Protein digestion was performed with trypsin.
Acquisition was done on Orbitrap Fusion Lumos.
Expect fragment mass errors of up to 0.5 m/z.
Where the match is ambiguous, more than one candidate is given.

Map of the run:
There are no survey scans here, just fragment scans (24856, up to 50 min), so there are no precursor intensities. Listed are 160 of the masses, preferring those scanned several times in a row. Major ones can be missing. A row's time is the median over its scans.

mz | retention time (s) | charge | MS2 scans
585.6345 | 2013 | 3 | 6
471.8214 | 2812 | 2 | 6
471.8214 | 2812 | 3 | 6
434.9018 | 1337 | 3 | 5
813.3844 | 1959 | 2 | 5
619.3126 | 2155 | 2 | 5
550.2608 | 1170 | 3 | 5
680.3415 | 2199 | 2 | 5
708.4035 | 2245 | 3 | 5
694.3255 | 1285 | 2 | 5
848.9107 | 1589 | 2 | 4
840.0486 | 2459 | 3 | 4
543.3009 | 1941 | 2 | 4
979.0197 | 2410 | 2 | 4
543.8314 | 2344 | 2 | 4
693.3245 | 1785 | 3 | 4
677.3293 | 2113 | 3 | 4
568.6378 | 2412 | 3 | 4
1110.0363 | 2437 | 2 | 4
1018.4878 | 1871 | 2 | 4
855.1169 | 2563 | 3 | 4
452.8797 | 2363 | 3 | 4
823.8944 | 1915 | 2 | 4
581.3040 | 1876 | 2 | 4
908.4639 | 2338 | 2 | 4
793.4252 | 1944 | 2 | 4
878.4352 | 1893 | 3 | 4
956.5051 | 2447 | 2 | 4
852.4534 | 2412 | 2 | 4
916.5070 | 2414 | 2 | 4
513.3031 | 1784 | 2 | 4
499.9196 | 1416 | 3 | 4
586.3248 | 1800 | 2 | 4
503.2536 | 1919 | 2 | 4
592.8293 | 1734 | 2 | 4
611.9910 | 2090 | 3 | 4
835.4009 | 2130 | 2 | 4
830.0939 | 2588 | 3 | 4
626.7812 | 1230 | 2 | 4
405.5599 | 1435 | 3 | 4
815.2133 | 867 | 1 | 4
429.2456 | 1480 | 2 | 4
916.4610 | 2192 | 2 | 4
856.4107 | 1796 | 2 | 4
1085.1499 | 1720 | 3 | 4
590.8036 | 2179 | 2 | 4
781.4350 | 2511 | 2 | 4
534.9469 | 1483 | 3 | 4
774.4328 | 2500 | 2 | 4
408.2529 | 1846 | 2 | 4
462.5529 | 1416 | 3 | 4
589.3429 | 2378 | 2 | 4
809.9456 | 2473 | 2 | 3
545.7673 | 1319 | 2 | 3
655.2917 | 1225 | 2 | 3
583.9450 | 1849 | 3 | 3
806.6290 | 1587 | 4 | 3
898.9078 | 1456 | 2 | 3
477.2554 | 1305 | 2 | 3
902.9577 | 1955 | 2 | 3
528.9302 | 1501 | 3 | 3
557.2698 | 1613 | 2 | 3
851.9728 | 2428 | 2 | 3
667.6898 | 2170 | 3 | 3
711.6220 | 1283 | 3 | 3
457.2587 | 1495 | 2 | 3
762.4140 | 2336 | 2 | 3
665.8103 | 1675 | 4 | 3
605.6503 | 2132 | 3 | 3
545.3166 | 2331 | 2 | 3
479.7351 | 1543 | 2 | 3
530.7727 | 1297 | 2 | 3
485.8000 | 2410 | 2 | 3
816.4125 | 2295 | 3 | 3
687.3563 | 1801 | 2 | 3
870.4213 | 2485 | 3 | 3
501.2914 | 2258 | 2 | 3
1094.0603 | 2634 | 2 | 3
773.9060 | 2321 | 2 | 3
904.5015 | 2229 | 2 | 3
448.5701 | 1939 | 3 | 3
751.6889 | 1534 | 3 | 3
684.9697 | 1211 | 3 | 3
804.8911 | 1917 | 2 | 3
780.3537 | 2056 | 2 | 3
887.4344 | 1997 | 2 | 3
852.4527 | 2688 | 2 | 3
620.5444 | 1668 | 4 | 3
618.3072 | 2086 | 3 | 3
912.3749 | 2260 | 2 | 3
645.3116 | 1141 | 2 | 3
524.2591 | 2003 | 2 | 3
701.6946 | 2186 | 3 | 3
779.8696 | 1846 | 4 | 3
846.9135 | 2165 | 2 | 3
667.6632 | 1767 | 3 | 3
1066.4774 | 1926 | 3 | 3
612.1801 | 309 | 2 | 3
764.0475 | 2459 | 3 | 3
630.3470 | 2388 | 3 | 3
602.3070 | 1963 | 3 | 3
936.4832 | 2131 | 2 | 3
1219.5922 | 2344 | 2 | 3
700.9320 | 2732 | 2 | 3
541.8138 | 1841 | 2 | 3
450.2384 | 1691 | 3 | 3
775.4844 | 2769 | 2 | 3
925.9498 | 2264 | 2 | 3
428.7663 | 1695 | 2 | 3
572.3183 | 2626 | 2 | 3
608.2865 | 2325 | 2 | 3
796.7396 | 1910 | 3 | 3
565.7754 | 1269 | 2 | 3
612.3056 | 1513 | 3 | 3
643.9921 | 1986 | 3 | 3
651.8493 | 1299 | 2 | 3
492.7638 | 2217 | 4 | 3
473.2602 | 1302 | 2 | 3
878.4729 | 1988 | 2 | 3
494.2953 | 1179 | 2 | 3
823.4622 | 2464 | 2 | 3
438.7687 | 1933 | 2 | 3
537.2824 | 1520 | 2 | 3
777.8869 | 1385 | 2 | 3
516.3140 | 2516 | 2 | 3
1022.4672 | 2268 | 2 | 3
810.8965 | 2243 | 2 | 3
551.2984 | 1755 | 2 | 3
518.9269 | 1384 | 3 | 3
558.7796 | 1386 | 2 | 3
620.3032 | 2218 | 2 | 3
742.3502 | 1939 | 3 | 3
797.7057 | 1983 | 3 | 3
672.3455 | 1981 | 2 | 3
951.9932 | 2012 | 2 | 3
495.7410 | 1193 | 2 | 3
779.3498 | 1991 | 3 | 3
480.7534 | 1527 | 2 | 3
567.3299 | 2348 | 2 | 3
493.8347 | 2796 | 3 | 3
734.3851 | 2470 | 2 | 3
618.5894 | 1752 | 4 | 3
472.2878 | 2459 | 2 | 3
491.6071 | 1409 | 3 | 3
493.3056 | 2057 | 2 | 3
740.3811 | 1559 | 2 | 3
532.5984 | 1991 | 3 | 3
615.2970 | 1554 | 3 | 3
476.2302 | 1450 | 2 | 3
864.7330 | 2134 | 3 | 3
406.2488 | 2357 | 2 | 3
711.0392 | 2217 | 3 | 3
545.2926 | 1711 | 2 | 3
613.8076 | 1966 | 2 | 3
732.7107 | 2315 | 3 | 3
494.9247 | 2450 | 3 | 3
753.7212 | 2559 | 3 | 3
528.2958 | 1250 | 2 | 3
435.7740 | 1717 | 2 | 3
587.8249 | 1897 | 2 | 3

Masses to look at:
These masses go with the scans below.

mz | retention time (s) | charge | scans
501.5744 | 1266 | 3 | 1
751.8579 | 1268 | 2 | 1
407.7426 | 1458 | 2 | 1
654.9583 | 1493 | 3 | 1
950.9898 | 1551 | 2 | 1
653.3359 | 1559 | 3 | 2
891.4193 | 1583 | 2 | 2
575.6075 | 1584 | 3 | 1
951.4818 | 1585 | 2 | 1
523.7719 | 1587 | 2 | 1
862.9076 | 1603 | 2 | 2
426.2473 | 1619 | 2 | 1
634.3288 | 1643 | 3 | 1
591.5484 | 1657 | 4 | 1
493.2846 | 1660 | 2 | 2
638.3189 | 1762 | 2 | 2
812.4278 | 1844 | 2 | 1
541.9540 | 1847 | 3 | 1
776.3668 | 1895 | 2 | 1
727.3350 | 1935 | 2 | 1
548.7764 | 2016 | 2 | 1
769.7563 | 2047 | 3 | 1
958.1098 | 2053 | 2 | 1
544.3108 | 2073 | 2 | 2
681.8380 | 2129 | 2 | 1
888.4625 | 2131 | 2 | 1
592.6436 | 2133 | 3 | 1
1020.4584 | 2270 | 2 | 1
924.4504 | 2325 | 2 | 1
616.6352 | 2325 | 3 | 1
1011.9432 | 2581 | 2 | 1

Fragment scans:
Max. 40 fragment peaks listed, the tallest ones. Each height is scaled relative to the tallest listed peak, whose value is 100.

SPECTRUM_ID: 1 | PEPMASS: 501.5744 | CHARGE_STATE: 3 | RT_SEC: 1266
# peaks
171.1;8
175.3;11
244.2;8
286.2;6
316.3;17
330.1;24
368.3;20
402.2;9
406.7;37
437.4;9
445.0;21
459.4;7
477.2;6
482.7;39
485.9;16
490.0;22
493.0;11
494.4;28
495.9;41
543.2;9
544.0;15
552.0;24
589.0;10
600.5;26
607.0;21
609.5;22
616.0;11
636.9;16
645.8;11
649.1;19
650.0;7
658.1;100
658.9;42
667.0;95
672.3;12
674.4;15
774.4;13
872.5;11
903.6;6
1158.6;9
Peak labels: 171.1 b2; 175.3 y1; 286.2 b3; 316.3 y4²⁺; 330.1 y7³⁺; 368.3 y8³⁺; 406.7 y9³⁺; 445.0 y10³⁺; 482.7 y11³⁺; 494.4 y7²⁺; 495.9 parent-H2O³⁺; 552.0 y8²⁺; 600.5 y9-H2O²⁺; 609.5 y9²⁺; 667.0 y10²⁺; 872.5 b8
Assignment: GLDDDAREYHRR
Probability: 95%

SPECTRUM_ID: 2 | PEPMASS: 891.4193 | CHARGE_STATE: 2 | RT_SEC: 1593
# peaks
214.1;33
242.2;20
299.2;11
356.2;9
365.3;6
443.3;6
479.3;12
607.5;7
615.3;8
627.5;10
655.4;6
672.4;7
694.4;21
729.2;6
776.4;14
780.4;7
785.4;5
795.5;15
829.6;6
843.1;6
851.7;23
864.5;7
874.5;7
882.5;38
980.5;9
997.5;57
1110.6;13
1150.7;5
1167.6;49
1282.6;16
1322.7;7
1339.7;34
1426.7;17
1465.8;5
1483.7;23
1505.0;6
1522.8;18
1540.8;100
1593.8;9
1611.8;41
Peak labels: 214.1 a2; 242.2 b2; 299.2 b3; 356.2 b4; 365.3 y3; 443.3 b5; 479.3 y4; 607.5 y5; 615.3 b7; 655.4 b8-NH3; 672.4 b8; 694.4 y6; 785.4 b9; 795.5 y7; 864.5 y8-H2O; 980.5 y9-NH3; 997.5 y9; 1110.6 y10; 1150.7 y11-NH3; 1167.6 y11; 1282.6 y12; 1322.7 y13-NH3; 1339.7 y13; 1426.7 y14; 1465.8 y15-H2O; 1483.7 y15; 1522.8 y16-H2O; 1540.8 y16; 1593.8 y17-H2O; 1611.8 y17
Assignment: (cam)-IAGGSGDGIDSTSQNFAK
Probability: 65%

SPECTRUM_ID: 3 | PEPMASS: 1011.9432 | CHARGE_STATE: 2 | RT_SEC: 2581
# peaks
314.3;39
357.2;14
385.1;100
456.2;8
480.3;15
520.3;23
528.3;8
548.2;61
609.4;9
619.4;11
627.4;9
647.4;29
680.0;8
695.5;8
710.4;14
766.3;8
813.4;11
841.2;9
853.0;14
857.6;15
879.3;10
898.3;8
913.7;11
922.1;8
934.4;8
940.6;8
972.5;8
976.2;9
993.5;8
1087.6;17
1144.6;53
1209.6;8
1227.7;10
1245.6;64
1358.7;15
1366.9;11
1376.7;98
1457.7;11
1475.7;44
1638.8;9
Peak labels: 314.3 b3; 357.2 a4; 385.1 b4; 480.3 y4; 520.3 a5; 548.2 b5; 609.4 y5; 619.4 a6; 647.4 b6; 680.0 y12-H2O²⁺; 710.4 y6; 857.6 y7; 879.3 b8; 972.5 y8; 1087.6 y9; 1144.6 y10; 1245.6 y11; 1358.7 y12-H2O; 1376.7 y12; 1457.7 y13-H2O; 1475.7 y13; 1638.8 y14
Assignment: (pyro)-QAMAYVMTGDDFTESVFK
Probability: 99%

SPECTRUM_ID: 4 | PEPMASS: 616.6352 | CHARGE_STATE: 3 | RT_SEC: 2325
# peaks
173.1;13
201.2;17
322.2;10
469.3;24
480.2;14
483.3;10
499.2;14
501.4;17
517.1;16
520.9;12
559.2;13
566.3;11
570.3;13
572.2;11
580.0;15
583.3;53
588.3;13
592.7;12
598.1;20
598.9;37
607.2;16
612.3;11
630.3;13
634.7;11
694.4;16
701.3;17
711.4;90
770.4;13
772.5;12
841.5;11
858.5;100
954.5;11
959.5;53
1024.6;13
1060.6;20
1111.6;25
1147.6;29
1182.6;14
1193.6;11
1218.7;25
Peak labels: 173.1 a2; 201.2 b2; 322.2 y2; 469.3 y3; 480.2 y7²⁺; 499.2 b5-H2O; 517.1 b5; 566.3 y4-NH3; 583.3 y4; 612.3 b6-H2O; 630.3 b6; 694.4 y5-NH3; 701.3 b7; 711.4 y5; 770.4 b8-H2O; 841.5 y6-NH3; 858.5 y6; 959.5 y7; 1060.6 y8; 1147.6 y9; 1218.7 y10
Assignment: AESQTLASTTFQNFFR
Probability: 99%

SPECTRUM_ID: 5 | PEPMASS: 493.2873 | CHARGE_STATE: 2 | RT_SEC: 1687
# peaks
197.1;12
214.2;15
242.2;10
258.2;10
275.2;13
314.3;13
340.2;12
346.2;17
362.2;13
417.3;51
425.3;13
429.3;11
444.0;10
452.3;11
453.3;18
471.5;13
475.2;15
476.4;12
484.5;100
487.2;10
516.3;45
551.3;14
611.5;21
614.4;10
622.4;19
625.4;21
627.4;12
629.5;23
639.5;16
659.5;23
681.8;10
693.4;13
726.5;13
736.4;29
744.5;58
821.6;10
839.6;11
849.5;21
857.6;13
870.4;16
Peak labels: 214.2 a2; 242.2 b2; 258.2 y2-NH3; 275.2 y2; 340.2 b3-NH3; 346.2 y3; 417.3 y4; 429.3 y8²⁺; 452.3 b4-H2O; 453.3 b4-NH3; 484.5 parent-H2O²⁺; 516.3 y5; 551.3 b5-H2O; 622.4 b6-H2O; 629.5 y6; 693.4 b7-H2O; 744.5 y7; 821.6 b8-H2O; 839.6 b8 or y8-H2O; 857.6 y8
Assignment: QLDLVAAQK
Probability: 99%

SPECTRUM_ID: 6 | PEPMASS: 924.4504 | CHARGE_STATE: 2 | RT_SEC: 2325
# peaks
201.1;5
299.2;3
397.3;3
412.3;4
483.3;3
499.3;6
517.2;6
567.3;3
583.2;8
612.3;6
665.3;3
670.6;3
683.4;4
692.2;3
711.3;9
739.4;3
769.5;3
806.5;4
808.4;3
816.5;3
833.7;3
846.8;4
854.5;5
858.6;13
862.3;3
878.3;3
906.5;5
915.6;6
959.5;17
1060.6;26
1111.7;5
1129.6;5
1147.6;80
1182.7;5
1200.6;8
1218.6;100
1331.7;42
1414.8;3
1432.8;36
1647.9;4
Same neutral mass as scan 4, at another charge and at about the same time. The peaks in common include that scan's b5, y4, y5, y6, y7, y8, y9 and y10.
Peak labels: 201.1 b2; 499.3 b5-H2O; 517.2 b5; 583.2 y4; 612.3 b6-H2O; 683.4 b7-H2O; 711.3 y5; 858.6 y6; 915.6 parent-H2O²⁺; 959.5 y7; 1060.6 y8; 1129.6 y9-H2O; 1147.6 y9; 1200.6 y10-H2O; 1218.6 y10; 1331.7 y11; 1414.8 y12-H2O; 1432.8 y12; 1647.9 y14
Assignment: AESQTLASTTFQNFFR
Probability: 99%

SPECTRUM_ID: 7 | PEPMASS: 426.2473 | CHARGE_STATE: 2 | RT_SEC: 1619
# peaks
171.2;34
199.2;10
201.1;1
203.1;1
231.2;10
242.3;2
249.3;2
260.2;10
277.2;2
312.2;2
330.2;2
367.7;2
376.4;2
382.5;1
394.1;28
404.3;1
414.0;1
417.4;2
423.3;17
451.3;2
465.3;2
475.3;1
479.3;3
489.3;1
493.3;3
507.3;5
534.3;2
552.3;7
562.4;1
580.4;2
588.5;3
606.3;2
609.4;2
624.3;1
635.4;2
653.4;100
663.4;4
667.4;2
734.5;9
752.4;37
Peak labels: 171.2 a2; 199.2 b2; 260.2 y2; 417.4 parent-H2O²⁺; 423.3 y3; 534.3 y4-H2O; 552.3 y4; 635.4 y5-H2O; 653.4 y5; 734.5 y6-H2O; 752.4 y6
Assignment: VVTEYLK
Probability: 99%

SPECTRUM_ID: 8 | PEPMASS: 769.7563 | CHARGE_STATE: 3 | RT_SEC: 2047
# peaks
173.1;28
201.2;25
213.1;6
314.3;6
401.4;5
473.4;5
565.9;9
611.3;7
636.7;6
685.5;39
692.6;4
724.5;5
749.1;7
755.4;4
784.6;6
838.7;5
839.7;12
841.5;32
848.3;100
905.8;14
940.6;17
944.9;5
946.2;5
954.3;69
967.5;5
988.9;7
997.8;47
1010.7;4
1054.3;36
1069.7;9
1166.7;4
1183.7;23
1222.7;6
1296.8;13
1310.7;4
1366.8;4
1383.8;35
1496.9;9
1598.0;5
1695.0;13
Peak labels: 173.1 a2; 201.2 b2; 314.3 b3; 401.4 b4; 473.4 y4; 565.9 y16³⁺; 636.7 y18³⁺; 685.5 y6; 692.6 y13²⁺; 749.1 y14²⁺; 784.6 y7; 841.5 y8; 848.3 y16²⁺; 905.8 y17²⁺; 940.6 y9; 954.3 y18²⁺; 997.8 y19²⁺; 1054.3 y20²⁺; 1069.7 y10; 1166.7 y11-NH3; 1183.7 y11; 1296.8 y12; 1366.8 y13-NH3; 1383.8 y13; 1496.9 y14; 1598.0 y15; 1695.0 y16
Assignment: TVISPDPTLSLNEVGVPDRVAK
Probability: 99%

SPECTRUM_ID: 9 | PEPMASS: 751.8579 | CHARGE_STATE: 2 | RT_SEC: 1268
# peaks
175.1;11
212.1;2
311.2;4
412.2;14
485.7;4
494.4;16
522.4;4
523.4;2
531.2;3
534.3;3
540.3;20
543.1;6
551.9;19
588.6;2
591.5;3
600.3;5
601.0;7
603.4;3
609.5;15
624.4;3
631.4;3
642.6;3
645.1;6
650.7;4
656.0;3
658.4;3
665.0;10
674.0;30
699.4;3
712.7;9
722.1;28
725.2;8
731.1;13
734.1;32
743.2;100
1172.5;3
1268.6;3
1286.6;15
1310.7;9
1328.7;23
The same neutral mass as scan 1, at another charge and at about the same time. Shared peaks include that scan's y1, y7²⁺, y8²⁺ and y9²⁺.
Peak labels: 175.1 y1; 494.4 y7²⁺; 551.9 y8²⁺; 600.3 y9-H2O²⁺; 609.5 y9²⁺; 631.4 y4; 665.0 b11²⁺; 725.2 b7-H2O; 1172.5 b10; 1310.7 b11-H2O; 1328.7 b11
Assignment: GLDDDAREYHRR
Probability: 80%

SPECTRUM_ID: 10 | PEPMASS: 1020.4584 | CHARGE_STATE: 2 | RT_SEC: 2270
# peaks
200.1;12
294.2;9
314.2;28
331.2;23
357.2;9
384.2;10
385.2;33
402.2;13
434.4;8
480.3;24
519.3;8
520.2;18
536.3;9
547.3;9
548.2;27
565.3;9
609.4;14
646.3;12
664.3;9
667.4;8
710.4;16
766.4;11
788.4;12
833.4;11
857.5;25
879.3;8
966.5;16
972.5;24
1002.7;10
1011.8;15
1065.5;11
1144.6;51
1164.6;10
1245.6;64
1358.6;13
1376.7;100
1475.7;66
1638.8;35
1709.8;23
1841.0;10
Against scan 3, the neutral mass is about 17.03 Da heavier. The peaks in common include that scan's y6, y7, y8, y10, y11, y12, y13 and y14. Moved by the same mass: that scan's b3 to 331.2, b4 to 402.2, b5 to 565.3, b6 to 664.3.
Peak labels: 200.1 b2; 294.2 y2; 314.2 b3-NH3; 331.2 b3; 384.2 b4-H2O; 385.2 b4-NH3; 402.2 b4; 480.3 y4; 547.3 b5-H2O; 548.2 b5-NH3; 565.3 b5; 609.4 y5; 646.3 b6-H2O; 664.3 b6; 710.4 y6; 857.5 y7; 879.3 b8-NH3; 972.5 y8; 1011.8 parent-H2O²⁺; 1144.6 y10; 1245.6 y11; 1358.6 y12-H2O; 1376.7 y12; 1475.7 y13; 1638.8 y14; 1709.8 y15; 1841.0 y16
Assignment: QAMAYVMTGDDFTESVFK
Probability: 99%

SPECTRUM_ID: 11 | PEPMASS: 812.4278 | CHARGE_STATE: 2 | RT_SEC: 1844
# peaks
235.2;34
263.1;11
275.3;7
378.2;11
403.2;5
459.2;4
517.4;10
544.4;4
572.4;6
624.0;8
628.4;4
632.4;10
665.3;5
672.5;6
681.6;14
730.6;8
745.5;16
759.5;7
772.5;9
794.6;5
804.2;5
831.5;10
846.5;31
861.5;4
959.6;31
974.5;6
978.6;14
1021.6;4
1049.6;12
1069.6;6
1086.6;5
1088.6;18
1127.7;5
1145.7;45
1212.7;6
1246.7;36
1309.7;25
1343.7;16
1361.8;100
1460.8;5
Peak labels: 235.2 a2; 263.1 b2; 275.3 y2; 378.2 b3; 517.4 y4; 624.0 y11²⁺; 632.4 y5; 665.3 b6; 672.5 y12-H2O²⁺; 681.6 y12²⁺; 745.5 y6; 846.5 y7; 861.5 b8-H2O; 959.6 y8; 974.5 b9-H2O; 1088.6 y9; 1127.7 y10-H2O; 1145.7 y10; 1246.7 y11; 1343.7 y12-H2O; 1361.8 y12
Assignment: YVDTGELTLDEIKK
Probability: 99%

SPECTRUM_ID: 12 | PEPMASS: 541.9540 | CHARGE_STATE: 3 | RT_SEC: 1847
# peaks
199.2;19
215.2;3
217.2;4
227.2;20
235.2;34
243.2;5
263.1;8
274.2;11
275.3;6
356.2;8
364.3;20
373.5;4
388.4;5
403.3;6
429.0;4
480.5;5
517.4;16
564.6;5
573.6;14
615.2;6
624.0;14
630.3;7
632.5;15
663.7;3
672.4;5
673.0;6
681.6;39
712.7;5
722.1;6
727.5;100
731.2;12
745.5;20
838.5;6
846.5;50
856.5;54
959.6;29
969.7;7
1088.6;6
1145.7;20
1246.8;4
Same neutral mass as scan 11, in a different charge state and at about the same time. Shared peaks include that scan's y6, y7, y8, y9, y10, y11, y11²⁺ and y12²⁺.
Peak labels: 235.2 a2; 263.1 b2; 373.5 y6²⁺; 388.4 y3; 480.5 y8²⁺; 517.4 y4; 573.6 y10²⁺; 624.0 y11²⁺; 632.5 y5; 672.4 y12-H2O²⁺; 681.6 y12²⁺; 722.1 y13-H2O²⁺; 727.5 y6-H2O; 731.2 y13²⁺; 745.5 y6; 846.5 y7; 959.6 y8; 1088.6 y9; 1145.7 y10; 1246.8 y11
Assignment: YVDTGELTLDEIKK
Probability: 99%

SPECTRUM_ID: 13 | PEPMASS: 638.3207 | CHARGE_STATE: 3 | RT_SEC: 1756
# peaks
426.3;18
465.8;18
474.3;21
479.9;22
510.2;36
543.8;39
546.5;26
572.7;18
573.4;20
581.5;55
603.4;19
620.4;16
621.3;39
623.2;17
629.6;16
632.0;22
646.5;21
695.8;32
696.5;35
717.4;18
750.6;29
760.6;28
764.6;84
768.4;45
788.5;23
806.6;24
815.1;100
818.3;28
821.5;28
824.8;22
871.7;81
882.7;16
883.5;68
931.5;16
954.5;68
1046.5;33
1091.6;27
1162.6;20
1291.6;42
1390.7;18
Peak labels: 474.3 y4; 479.9 b9²⁺; 510.2 y13³⁺; 543.8 y14³⁺; 546.5 y9²⁺; 572.7 b11²⁺ or y10-H2O²⁺; 581.5 y15³⁺ or y10²⁺; 603.4 b6-H2O or y5-H2O; 621.3 y5; 632.0 parent-H2O³⁺; 646.5 y11²⁺ or b12²⁺; 695.8 y12²⁺; 750.6 b7; 764.6 y13²⁺; 768.4 y6; 815.1 y14²⁺; 821.5 b8; 871.7 y15²⁺; 883.5 y7; 954.5 y8; 1091.6 y9; 1162.6 y10; 1291.6 y11 or b12; 1390.7 y12
Assignment: AVITHVEAHADFFANNR as its M+1 isotope
Probability: 99%

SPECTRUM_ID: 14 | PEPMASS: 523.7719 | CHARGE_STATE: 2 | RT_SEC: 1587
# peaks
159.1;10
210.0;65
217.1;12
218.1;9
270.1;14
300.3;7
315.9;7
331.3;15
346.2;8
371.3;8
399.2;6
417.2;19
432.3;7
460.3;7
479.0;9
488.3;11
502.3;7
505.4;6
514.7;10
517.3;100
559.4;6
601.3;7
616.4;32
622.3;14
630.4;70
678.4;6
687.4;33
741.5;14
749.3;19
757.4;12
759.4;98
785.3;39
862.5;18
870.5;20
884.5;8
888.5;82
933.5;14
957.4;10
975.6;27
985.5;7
Peak labels: 159.1 b2; 218.1 y2; 270.1 b3-H2O; 315.9 y6²⁺; 331.3 y3; 371.3 y7-H2O²⁺; 399.2 b4-H2O; 417.2 b4; 460.3 y4; 488.3 y9²⁺; 502.3 a5; 514.7 parent-H2O²⁺; 517.3 y5; 559.4 a6; 630.4 y6; 741.5 y7-H2O; 759.4 y7; 870.5 y8-H2O; 888.5 y8; 957.4 y9-H2O; 975.6 y9
Assignment: ASEEIGELAK
Probability: 99%

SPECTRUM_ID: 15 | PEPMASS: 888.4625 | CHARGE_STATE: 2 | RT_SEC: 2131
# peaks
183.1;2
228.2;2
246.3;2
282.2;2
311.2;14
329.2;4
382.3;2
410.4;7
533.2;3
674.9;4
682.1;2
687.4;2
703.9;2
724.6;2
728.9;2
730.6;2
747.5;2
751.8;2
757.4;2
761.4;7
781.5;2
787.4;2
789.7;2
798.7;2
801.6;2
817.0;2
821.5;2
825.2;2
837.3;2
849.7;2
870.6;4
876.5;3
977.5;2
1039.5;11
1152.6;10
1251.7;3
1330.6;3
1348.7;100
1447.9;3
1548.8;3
Peak labels: 246.3 y2; 311.2 b4-H2O; 329.2 b4; 410.4 b5-H2O; 533.2 y5; 674.9 y12²⁺; 761.4 y7; 876.5 y8; 1039.5 y9; 1152.6 y10; 1251.7 y11; 1330.6 y12-H2O; 1348.7 y12; 1447.9 y13; 1548.8 y14
Assignment: GAVTVPVIYDVETGEAR
Probability: 99%

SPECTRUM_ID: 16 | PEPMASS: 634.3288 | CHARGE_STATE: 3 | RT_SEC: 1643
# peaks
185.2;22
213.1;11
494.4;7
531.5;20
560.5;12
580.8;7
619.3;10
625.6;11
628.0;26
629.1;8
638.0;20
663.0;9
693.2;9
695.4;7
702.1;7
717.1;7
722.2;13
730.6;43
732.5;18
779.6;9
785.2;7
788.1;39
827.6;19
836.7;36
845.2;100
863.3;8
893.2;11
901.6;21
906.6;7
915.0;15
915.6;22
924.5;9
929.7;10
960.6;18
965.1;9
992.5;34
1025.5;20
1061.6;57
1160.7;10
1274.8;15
Peak labels: 185.2 a2; 213.1 b2; 531.5 y10²⁺; 560.5 y5; 580.8 y11²⁺; 638.0 y12²⁺; 702.1 y13²⁺; 730.6 y14²⁺; 732.5 y7; 788.1 y15²⁺; 845.2 y16²⁺; 901.6 y17²⁺; 924.5 b9-NH3; 960.6 y9; 1061.6 y10; 1160.7 y11; 1274.8 y12
Assignment: VLNDGQNVTLDGDKGTVR
Probability: 99%

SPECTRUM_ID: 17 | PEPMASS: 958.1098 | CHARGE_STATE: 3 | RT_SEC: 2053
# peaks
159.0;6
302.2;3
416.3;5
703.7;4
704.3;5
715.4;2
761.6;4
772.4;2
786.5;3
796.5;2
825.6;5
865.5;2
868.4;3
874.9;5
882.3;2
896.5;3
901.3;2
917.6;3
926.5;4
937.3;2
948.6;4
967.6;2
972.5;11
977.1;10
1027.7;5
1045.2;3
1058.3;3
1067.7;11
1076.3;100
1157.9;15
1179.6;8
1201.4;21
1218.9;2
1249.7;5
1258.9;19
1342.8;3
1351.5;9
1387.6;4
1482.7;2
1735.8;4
Peak labels: 159.0 immonium W; 416.3 y3; 715.4 y6; 761.6 y13²⁺; 772.4 y20³⁺; 786.5 y7; 825.6 y14²⁺; 874.9 y15²⁺; 948.6 y16²⁺; 972.5 y9; 977.1 y17²⁺; 1027.7 y18²⁺; 1076.3 y19²⁺; 1157.9 y20²⁺; 1201.4 y21²⁺; 1249.7 y22-H2O²⁺; 1258.9 y22²⁺; 1342.8 y23-H2O²⁺; 1351.5 y23²⁺
Assignment: VAWDSYPTGFVQDRYDGEASPDQLR
Probability: 99%

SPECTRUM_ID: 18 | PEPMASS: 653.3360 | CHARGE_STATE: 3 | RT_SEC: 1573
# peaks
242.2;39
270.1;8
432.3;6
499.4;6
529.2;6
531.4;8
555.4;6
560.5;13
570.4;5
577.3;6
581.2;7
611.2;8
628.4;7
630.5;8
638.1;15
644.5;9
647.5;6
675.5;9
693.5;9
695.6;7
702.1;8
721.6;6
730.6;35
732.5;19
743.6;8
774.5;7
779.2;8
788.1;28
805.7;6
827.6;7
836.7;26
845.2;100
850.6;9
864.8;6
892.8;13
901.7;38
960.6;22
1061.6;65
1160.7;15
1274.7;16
Against scan 16, the neutral mass is about 57.02 Da heavier. The peaks in common include that scan's y11²⁺, y12, y12²⁺, y13²⁺, y14²⁺, y15²⁺, y16²⁺ and y17²⁺. Shifted by that mass: scan 16's b2 to 270.1.
Peak labels: 242.2 a2; 270.1 b2; 432.3 y4; 499.4 b4; 531.4 y10²⁺; 560.5 y5; 581.2 y11²⁺; 638.1 y12²⁺; 647.5 parent-H2O³⁺; 675.5 y6; 702.1 y13²⁺; 721.6 y14-H2O²⁺; 730.6 y14²⁺; 732.5 y7; 788.1 y15²⁺; 845.2 y16²⁺; 892.8 b17²⁺ or y17-H2O²⁺; 901.7 y17²⁺; 960.6 y9; 1061.6 y10; 1160.7 y11; 1274.7 y12
Assignment: (cam)-VLNDGQNVTLDGDKGTVR
Probability: 80%

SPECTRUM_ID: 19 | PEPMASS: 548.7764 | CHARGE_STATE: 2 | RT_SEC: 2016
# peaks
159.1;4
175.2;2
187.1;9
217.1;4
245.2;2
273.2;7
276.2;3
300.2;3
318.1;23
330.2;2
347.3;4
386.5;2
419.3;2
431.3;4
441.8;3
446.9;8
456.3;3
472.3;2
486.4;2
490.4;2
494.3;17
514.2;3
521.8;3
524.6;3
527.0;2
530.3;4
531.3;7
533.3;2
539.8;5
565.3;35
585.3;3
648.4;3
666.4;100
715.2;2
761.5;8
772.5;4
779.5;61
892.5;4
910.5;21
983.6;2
Peak labels: 159.1 a2; 175.2 y1; 187.1 b2; 276.2 y2; 300.2 b3-H2O; 318.1 b3; 330.2 y3-NH3; 347.3 y3; 431.3 b4; 446.9 y8-H2O²⁺; 494.3 y4; 514.2 b5-H2O; 539.8 parent-H2O²⁺; 565.3 y5; 585.3 b6-H2O; 648.4 y6-H2O; 666.4 y6; 761.5 y7-H2O; 779.5 y7; 892.5 y8-H2O; 910.5 y8
Assignment: DAMLTAFATR
Probability: 99%

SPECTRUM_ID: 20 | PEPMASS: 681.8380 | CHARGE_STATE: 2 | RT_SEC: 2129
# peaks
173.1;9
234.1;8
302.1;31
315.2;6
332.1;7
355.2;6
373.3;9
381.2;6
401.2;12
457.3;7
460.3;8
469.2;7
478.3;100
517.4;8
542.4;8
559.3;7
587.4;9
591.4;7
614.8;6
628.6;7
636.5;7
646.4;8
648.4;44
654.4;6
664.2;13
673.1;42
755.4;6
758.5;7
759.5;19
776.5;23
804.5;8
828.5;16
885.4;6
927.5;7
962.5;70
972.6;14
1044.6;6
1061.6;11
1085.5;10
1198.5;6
Peak labels: 173.1 b2; 234.1 y2; 302.1 b3; 373.3 a4; 381.2 y3; 401.2 b4; 460.3 y4-H2O; 478.3 y4; 559.3 a5; 591.4 y5; 648.4 y6; 673.1 parent-H2O²⁺; 755.4 b7-NH3; 758.5 y7-H2O; 759.5 y7-NH3; 776.5 y7; 885.4 b8; 962.5 y8; 1044.6 y9-NH3; 1061.6 y9; 1198.5 b11-H2O
Assignment: GDEVWQGIPFSK
Probability: 99%

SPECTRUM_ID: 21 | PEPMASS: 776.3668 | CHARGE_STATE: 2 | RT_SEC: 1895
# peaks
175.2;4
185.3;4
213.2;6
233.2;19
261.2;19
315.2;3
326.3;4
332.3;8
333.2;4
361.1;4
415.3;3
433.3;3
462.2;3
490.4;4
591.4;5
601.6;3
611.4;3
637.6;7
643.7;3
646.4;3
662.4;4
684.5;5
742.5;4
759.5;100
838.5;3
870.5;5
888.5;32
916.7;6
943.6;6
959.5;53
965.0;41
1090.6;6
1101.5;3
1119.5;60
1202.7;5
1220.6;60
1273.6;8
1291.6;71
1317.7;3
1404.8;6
Peak labels: 175.2 y1; 233.2 a2; 261.2 b2; 315.2 b3-NH3; 332.3 b3; 415.3 b4-H2O; 433.3 b4; 490.4 y3; 591.4 y4; 662.4 y5; 742.5 y6-NH3; 759.5 y6; 870.5 y7-H2O; 888.5 y7; 943.6 b9-H2O; 959.5 y8; 1101.5 y9-H2O; 1119.5 y9; 1202.7 y10-H2O; 1220.6 y10; 1273.6 y11-H2O; 1291.6 y11; 1404.8 y12
Assignment: FLATC(cam)AEPATWER
Probability: 99%

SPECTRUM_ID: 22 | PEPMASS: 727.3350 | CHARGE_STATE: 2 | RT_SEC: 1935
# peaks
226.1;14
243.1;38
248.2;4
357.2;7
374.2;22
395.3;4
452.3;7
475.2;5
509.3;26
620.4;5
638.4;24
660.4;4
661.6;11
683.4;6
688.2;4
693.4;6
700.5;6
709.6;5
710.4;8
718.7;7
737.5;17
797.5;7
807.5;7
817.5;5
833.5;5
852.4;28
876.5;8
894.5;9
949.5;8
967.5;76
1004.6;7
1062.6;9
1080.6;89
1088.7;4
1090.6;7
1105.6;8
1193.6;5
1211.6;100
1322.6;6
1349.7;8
Peak labels: 226.1 b2-NH3; 243.1 b2; 248.2 y2; 357.2 b3-NH3; 374.2 b3; 395.3 y3; 452.3 y4; 475.2 y9-H2O²⁺; 509.3 y5; 620.4 y6-H2O; 638.4 y6; 661.6 y12-H2O²⁺; 737.5 y7; 852.4 y8; 949.5 y9-H2O; 967.5 y9; 1062.6 y10-H2O; 1080.6 y10; 1193.6 y11-H2O; 1211.6 y11; 1322.6 y12-NH3
Assignment: NQMLDDVEGGFTK
Probability: 99%

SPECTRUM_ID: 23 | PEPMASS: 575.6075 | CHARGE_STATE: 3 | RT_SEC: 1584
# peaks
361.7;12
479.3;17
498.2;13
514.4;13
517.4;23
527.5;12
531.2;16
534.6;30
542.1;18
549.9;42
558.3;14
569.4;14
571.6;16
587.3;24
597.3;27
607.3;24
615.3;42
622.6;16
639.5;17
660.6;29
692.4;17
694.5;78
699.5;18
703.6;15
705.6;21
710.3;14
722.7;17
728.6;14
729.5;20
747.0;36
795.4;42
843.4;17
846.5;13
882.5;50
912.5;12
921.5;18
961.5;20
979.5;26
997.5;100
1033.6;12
Peak labels: 479.3 y4; 558.3 b7; 587.3 a8; 597.3 b8-H2O; 607.3 y5; 615.3 b8; 694.5 y6; 795.4 y7; 843.4 b10; 882.5 y8; 912.5 b11-H2O; 979.5 y9-H2O; 997.5 y9
Assignment: IAGGSGDGIDSTSQNFAK
Probability: 90%

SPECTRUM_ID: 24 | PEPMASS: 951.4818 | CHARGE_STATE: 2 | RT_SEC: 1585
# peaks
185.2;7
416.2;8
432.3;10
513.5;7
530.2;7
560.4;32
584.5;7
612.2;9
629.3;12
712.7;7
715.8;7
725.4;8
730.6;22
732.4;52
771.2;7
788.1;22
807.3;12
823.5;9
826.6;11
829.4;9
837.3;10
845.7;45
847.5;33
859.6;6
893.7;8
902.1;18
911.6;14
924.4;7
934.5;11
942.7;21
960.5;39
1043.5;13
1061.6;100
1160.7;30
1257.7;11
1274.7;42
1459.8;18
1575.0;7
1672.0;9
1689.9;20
Relative to scan 16, the neutral mass is about 0.98 Da heavier. Recurring here: scan 16's y7, y9, y10, y11, y12, y14²⁺, y15²⁺ and y17²⁺.
Peak labels: 185.2 a2; 432.3 y4; 560.4 y5; 725.4 b7-NH3; 730.6 y14²⁺; 732.4 y7; 788.1 y15²⁺; 823.5 b8-H2O; 829.4 y8-H2O; 845.7 y16²⁺; 847.5 y8; 902.1 y17²⁺; 924.4 b9-H2O; 942.7 parent-H2O²⁺; 960.5 y9; 1043.5 y10-H2O; 1061.6 y10; 1160.7 y11; 1257.7 y12-NH3; 1274.7 y12; 1459.8 y14; 1575.0 y15; 1689.9 y16
Assignment: VLN(deam)DGQNVTLDGDKGTVR
Probability: 95%

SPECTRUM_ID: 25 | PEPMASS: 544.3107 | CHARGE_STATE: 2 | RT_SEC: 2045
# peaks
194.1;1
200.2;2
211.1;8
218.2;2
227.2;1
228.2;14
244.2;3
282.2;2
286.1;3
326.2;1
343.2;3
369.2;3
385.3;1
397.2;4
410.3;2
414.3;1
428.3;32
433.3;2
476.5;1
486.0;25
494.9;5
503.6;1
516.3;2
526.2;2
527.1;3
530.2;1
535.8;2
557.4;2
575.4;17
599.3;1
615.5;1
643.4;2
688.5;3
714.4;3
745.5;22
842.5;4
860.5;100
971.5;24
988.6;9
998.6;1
Peak labels: 211.1 b2-NH3; 218.2 y2; 228.2 b2; 326.2 b3-NH3; 343.2 b3; 428.3 y4; 486.0 y9-H2O²⁺; 494.9 y9²⁺; 575.4 y5; 688.5 y6; 745.5 y7; 860.5 y8; 971.5 y9-NH3; 988.6 y9
Assignment: VQDGLFPLAK
Probability: 99%

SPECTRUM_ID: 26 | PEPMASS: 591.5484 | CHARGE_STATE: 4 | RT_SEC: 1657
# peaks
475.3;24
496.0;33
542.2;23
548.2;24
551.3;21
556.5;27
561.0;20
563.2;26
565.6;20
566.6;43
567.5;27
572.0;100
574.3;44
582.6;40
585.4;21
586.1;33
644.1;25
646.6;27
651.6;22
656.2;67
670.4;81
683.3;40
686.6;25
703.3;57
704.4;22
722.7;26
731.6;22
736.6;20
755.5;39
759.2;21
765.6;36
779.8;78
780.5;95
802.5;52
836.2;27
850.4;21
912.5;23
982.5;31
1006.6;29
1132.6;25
Peak labels: 475.3 y3; 496.0 y14³⁺; 574.3 y4; 703.3 y5; 704.4 y5 13C; 736.6 y20³⁺; 755.5 y21³⁺; 802.5 y6; 1006.6 b10; 1132.6 y10 or y21²⁺
Assignment: VGNLVHEEAGPQSGSVVEVYHR
Probability: 90%

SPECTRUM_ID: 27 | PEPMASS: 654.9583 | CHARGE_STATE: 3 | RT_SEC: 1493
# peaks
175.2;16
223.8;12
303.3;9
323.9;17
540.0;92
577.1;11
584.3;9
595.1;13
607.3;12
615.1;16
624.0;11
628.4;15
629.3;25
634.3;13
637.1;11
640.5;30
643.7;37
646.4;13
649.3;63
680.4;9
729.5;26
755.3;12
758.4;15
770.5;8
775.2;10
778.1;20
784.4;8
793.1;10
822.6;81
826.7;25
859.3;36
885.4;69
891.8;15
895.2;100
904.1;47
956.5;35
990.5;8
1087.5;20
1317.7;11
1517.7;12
Peak labels: 175.2 y1; 223.8 y3²⁺; 323.9 y5²⁺; 540.0 y9²⁺; 595.1 b10²⁺; 607.3 b5; 628.4 y5-H2O; 629.3 y5-NH3; 646.4 y5; 649.3 parent-H2O³⁺; 729.5 y12²⁺; 758.4 y6-NH3; 770.5 b6; 822.6 y14²⁺; 885.4 b7; 895.2 b15²⁺; 956.5 b8; 1087.5 b9; 1317.7 b11; 1517.7 b13
Assignment: YRGETYDAMTEAERDR
Probability: 99%

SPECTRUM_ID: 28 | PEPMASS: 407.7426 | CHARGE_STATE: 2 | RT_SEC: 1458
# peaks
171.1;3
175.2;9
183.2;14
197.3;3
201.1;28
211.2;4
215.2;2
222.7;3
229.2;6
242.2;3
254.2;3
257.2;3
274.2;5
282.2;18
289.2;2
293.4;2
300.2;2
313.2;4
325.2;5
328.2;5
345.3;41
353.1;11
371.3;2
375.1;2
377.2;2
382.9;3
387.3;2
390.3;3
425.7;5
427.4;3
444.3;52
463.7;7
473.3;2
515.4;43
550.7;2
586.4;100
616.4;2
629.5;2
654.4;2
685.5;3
Peak labels: 175.2 y1; 201.1 a2; 211.2 b2-H2O; 222.7 y4²⁺; 229.2 b2; 257.2 y2-NH3; 274.2 y2; 282.2 b3-H2O; 300.2 b3; 328.2 y3-NH3; 345.3 y3; 353.1 b4-H2O; 427.4 y4-NH3; 444.3 y4; 515.4 y5; 586.4 y6; 685.5 y7
Assignment: EVAAVAVR
Probability: 99%

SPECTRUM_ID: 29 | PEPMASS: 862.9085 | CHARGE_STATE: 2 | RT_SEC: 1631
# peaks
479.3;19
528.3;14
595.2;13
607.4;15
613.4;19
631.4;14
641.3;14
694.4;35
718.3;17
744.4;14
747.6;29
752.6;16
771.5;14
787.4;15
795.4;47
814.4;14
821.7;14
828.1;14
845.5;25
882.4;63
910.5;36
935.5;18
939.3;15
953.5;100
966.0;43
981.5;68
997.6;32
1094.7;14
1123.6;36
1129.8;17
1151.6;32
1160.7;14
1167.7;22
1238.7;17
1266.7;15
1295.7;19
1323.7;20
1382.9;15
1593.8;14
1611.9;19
The same neutral mass as scan 23, at another charge. Recurring here: that scan's y4, y5, y6, y7, y8 and y9.
Peak labels: 479.3 y4; 607.4 y5; 694.4 y6; 795.4 y7; 882.4 y8; 997.6 y9; 1167.7 y11; 1593.8 y17-H2O; 1611.9 y17
Assignment: IAGGSGDGIDSTSQNFAK
Probability: 99%

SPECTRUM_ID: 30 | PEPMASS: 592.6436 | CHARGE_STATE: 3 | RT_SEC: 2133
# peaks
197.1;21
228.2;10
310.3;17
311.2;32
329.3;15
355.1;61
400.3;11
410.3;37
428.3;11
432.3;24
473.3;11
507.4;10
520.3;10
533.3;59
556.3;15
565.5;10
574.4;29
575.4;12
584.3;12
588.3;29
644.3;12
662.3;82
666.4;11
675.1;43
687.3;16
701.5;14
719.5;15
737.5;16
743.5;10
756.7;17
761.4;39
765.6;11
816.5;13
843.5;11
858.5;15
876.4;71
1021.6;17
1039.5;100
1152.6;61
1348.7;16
The same neutral mass as scan 15, at another charge and at about the same time. Shared peaks include scan 15's b4, y5, y7, y8, y9, y10, y12 and y12²⁺.
Peak labels: 228.2 b3; 311.2 b4-H2O; 329.3 b4; 400.3 a5; 410.3 b5-H2O; 428.3 b5; 432.3 y4; 507.4 b6-H2O; 520.3 y9²⁺; 533.3 y5; 644.3 y6-H2O; 662.3 y6; 675.1 y12²⁺; 701.5 b14²⁺; 719.5 b8-H2O; 737.5 b8; 743.5 y7-H2O; 761.4 y7; 858.5 y8-H2O; 876.4 y8; 1039.5 y9; 1152.6 y10; 1348.7 y12
Assignment: GAVTVPVIYDVETGEAR
Probability: 99%

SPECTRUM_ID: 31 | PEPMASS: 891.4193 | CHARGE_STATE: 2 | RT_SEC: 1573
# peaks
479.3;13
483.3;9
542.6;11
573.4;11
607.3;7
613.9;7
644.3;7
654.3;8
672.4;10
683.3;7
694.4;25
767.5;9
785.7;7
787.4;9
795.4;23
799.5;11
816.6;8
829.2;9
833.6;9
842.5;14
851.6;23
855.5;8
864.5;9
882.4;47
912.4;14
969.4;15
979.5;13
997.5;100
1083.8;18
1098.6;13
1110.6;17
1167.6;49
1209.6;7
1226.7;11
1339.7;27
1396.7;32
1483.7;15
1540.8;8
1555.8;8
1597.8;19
Against scan 29, the neutral mass is about 57.02 Da heavier. Recurring here: that scan's y4, y5, y6, y7, y9 and y11.
Peak labels: 479.3 y4; 607.3 y5; 644.3 a8; 654.3 b8-H2O; 672.4 b8; 694.4 y6; 767.5 b9-H2O; 795.4 y7; 799.5 y16²⁺; 864.5 y8-H2O; 969.4 b11-H2O; 979.5 y9-H2O; 997.5 y9; 1110.6 y10; 1167.6 y11; 1339.7 y12; 1396.7 y13; 1483.7 y14; 1540.8 y15; 1597.8 y16
Assignment: IAGGSGD(cam)GIDSTSQNFAK
Probability: 90%

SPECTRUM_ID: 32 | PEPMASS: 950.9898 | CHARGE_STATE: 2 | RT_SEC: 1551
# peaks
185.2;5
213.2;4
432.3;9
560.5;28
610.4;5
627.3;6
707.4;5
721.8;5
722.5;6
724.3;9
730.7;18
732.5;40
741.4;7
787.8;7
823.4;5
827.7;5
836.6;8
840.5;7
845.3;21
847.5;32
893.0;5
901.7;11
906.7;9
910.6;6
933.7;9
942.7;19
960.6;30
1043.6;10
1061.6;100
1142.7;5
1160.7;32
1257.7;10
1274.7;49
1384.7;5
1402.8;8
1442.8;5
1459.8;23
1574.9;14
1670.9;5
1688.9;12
The same neutral mass as scan 16, in a different charge state, but 2 min earlier. The peaks in common include scan 16's y9, y10, y11, y12, y14²⁺, y15²⁺, y16²⁺ and y17²⁺.
Peak labels: 185.2 a2; 213.2 b2; 432.3 y4; 560.5 y5; 610.4 b6-NH3; 627.3 b6; 724.3 b7-NH3; 730.7 y14²⁺; 732.5 y7; 741.4 b7; 787.8 y15²⁺; 823.4 b8-NH3; 840.5 b8; 845.3 y16²⁺; 847.5 y8; 901.7 y17²⁺; 960.6 y9; 1043.6 y10-H2O; 1061.6 y10; 1142.7 y11-H2O; 1160.7 y11; 1257.7 y12-NH3; 1274.7 y12; 1384.7 y13-H2O; 1402.8 y13; 1442.8 y14-NH3; 1459.8 y14; 1574.9 y15; 1670.9 y16-H2O; 1688.9 y16
Assignment: VLNDGQNVTLDGDKGTVR
Probability: 99%

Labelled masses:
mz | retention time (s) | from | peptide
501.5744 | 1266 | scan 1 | GLDDDAREYHRR
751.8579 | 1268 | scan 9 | GLDDDAREYHRR (uncertain)
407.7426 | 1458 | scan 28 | EVAAVAVR
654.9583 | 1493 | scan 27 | YRGETYDAMTEAERDR
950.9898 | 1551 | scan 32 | VLNDGQNVTLDGDKGTVR
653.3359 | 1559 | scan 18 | (cam)-VLNDGQNVTLDGDKGTVR (uncertain)
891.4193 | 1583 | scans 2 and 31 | IAGGSGD(cam)GIDSTSQNFAK
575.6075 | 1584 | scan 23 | IAGGSGDGIDSTSQNFAK
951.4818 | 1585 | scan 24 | VLN(deam)DGQNVTLDGDKGTVR
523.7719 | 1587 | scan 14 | ASEEIGELAK
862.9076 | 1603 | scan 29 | IAGGSGDGIDSTSQNFAK
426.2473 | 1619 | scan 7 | VVTEYLK
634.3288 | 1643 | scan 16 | VLNDGQNVTLDGDKGTVR
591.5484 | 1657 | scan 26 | VGNLVHEEAGPQSGSVVEVYHR
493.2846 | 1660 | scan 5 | QLDLVAAQK
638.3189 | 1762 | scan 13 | AVITHVEAHADFFANNR as its M+1 isotope
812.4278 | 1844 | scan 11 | YVDTGELTLDEIKK
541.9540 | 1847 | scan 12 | YVDTGELTLDEIKK
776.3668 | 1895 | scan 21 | FLATC(cam)AEPATWER
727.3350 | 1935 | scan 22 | NQMLDDVEGGFTK
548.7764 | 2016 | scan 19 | DAMLTAFATR
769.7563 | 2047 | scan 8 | TVISPDPTLSLNEVGVPDRVAK
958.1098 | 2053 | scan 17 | VAWDSYPTGFVQDRYDGEASPDQLR
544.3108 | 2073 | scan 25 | VQDGLFPLAK
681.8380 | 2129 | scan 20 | GDEVWQGIPFSK
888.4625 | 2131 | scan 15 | GAVTVPVIYDVETGEAR
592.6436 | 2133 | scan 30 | GAVTVPVIYDVETGEAR
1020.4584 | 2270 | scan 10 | QAMAYVMTGDDFTESVFK
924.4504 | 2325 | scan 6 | AESQTLASTTFQNFFR
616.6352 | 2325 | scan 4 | AESQTLASTTFQNFFR
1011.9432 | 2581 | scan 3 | (pyro)-QAMAYVMTGDDFTESVFK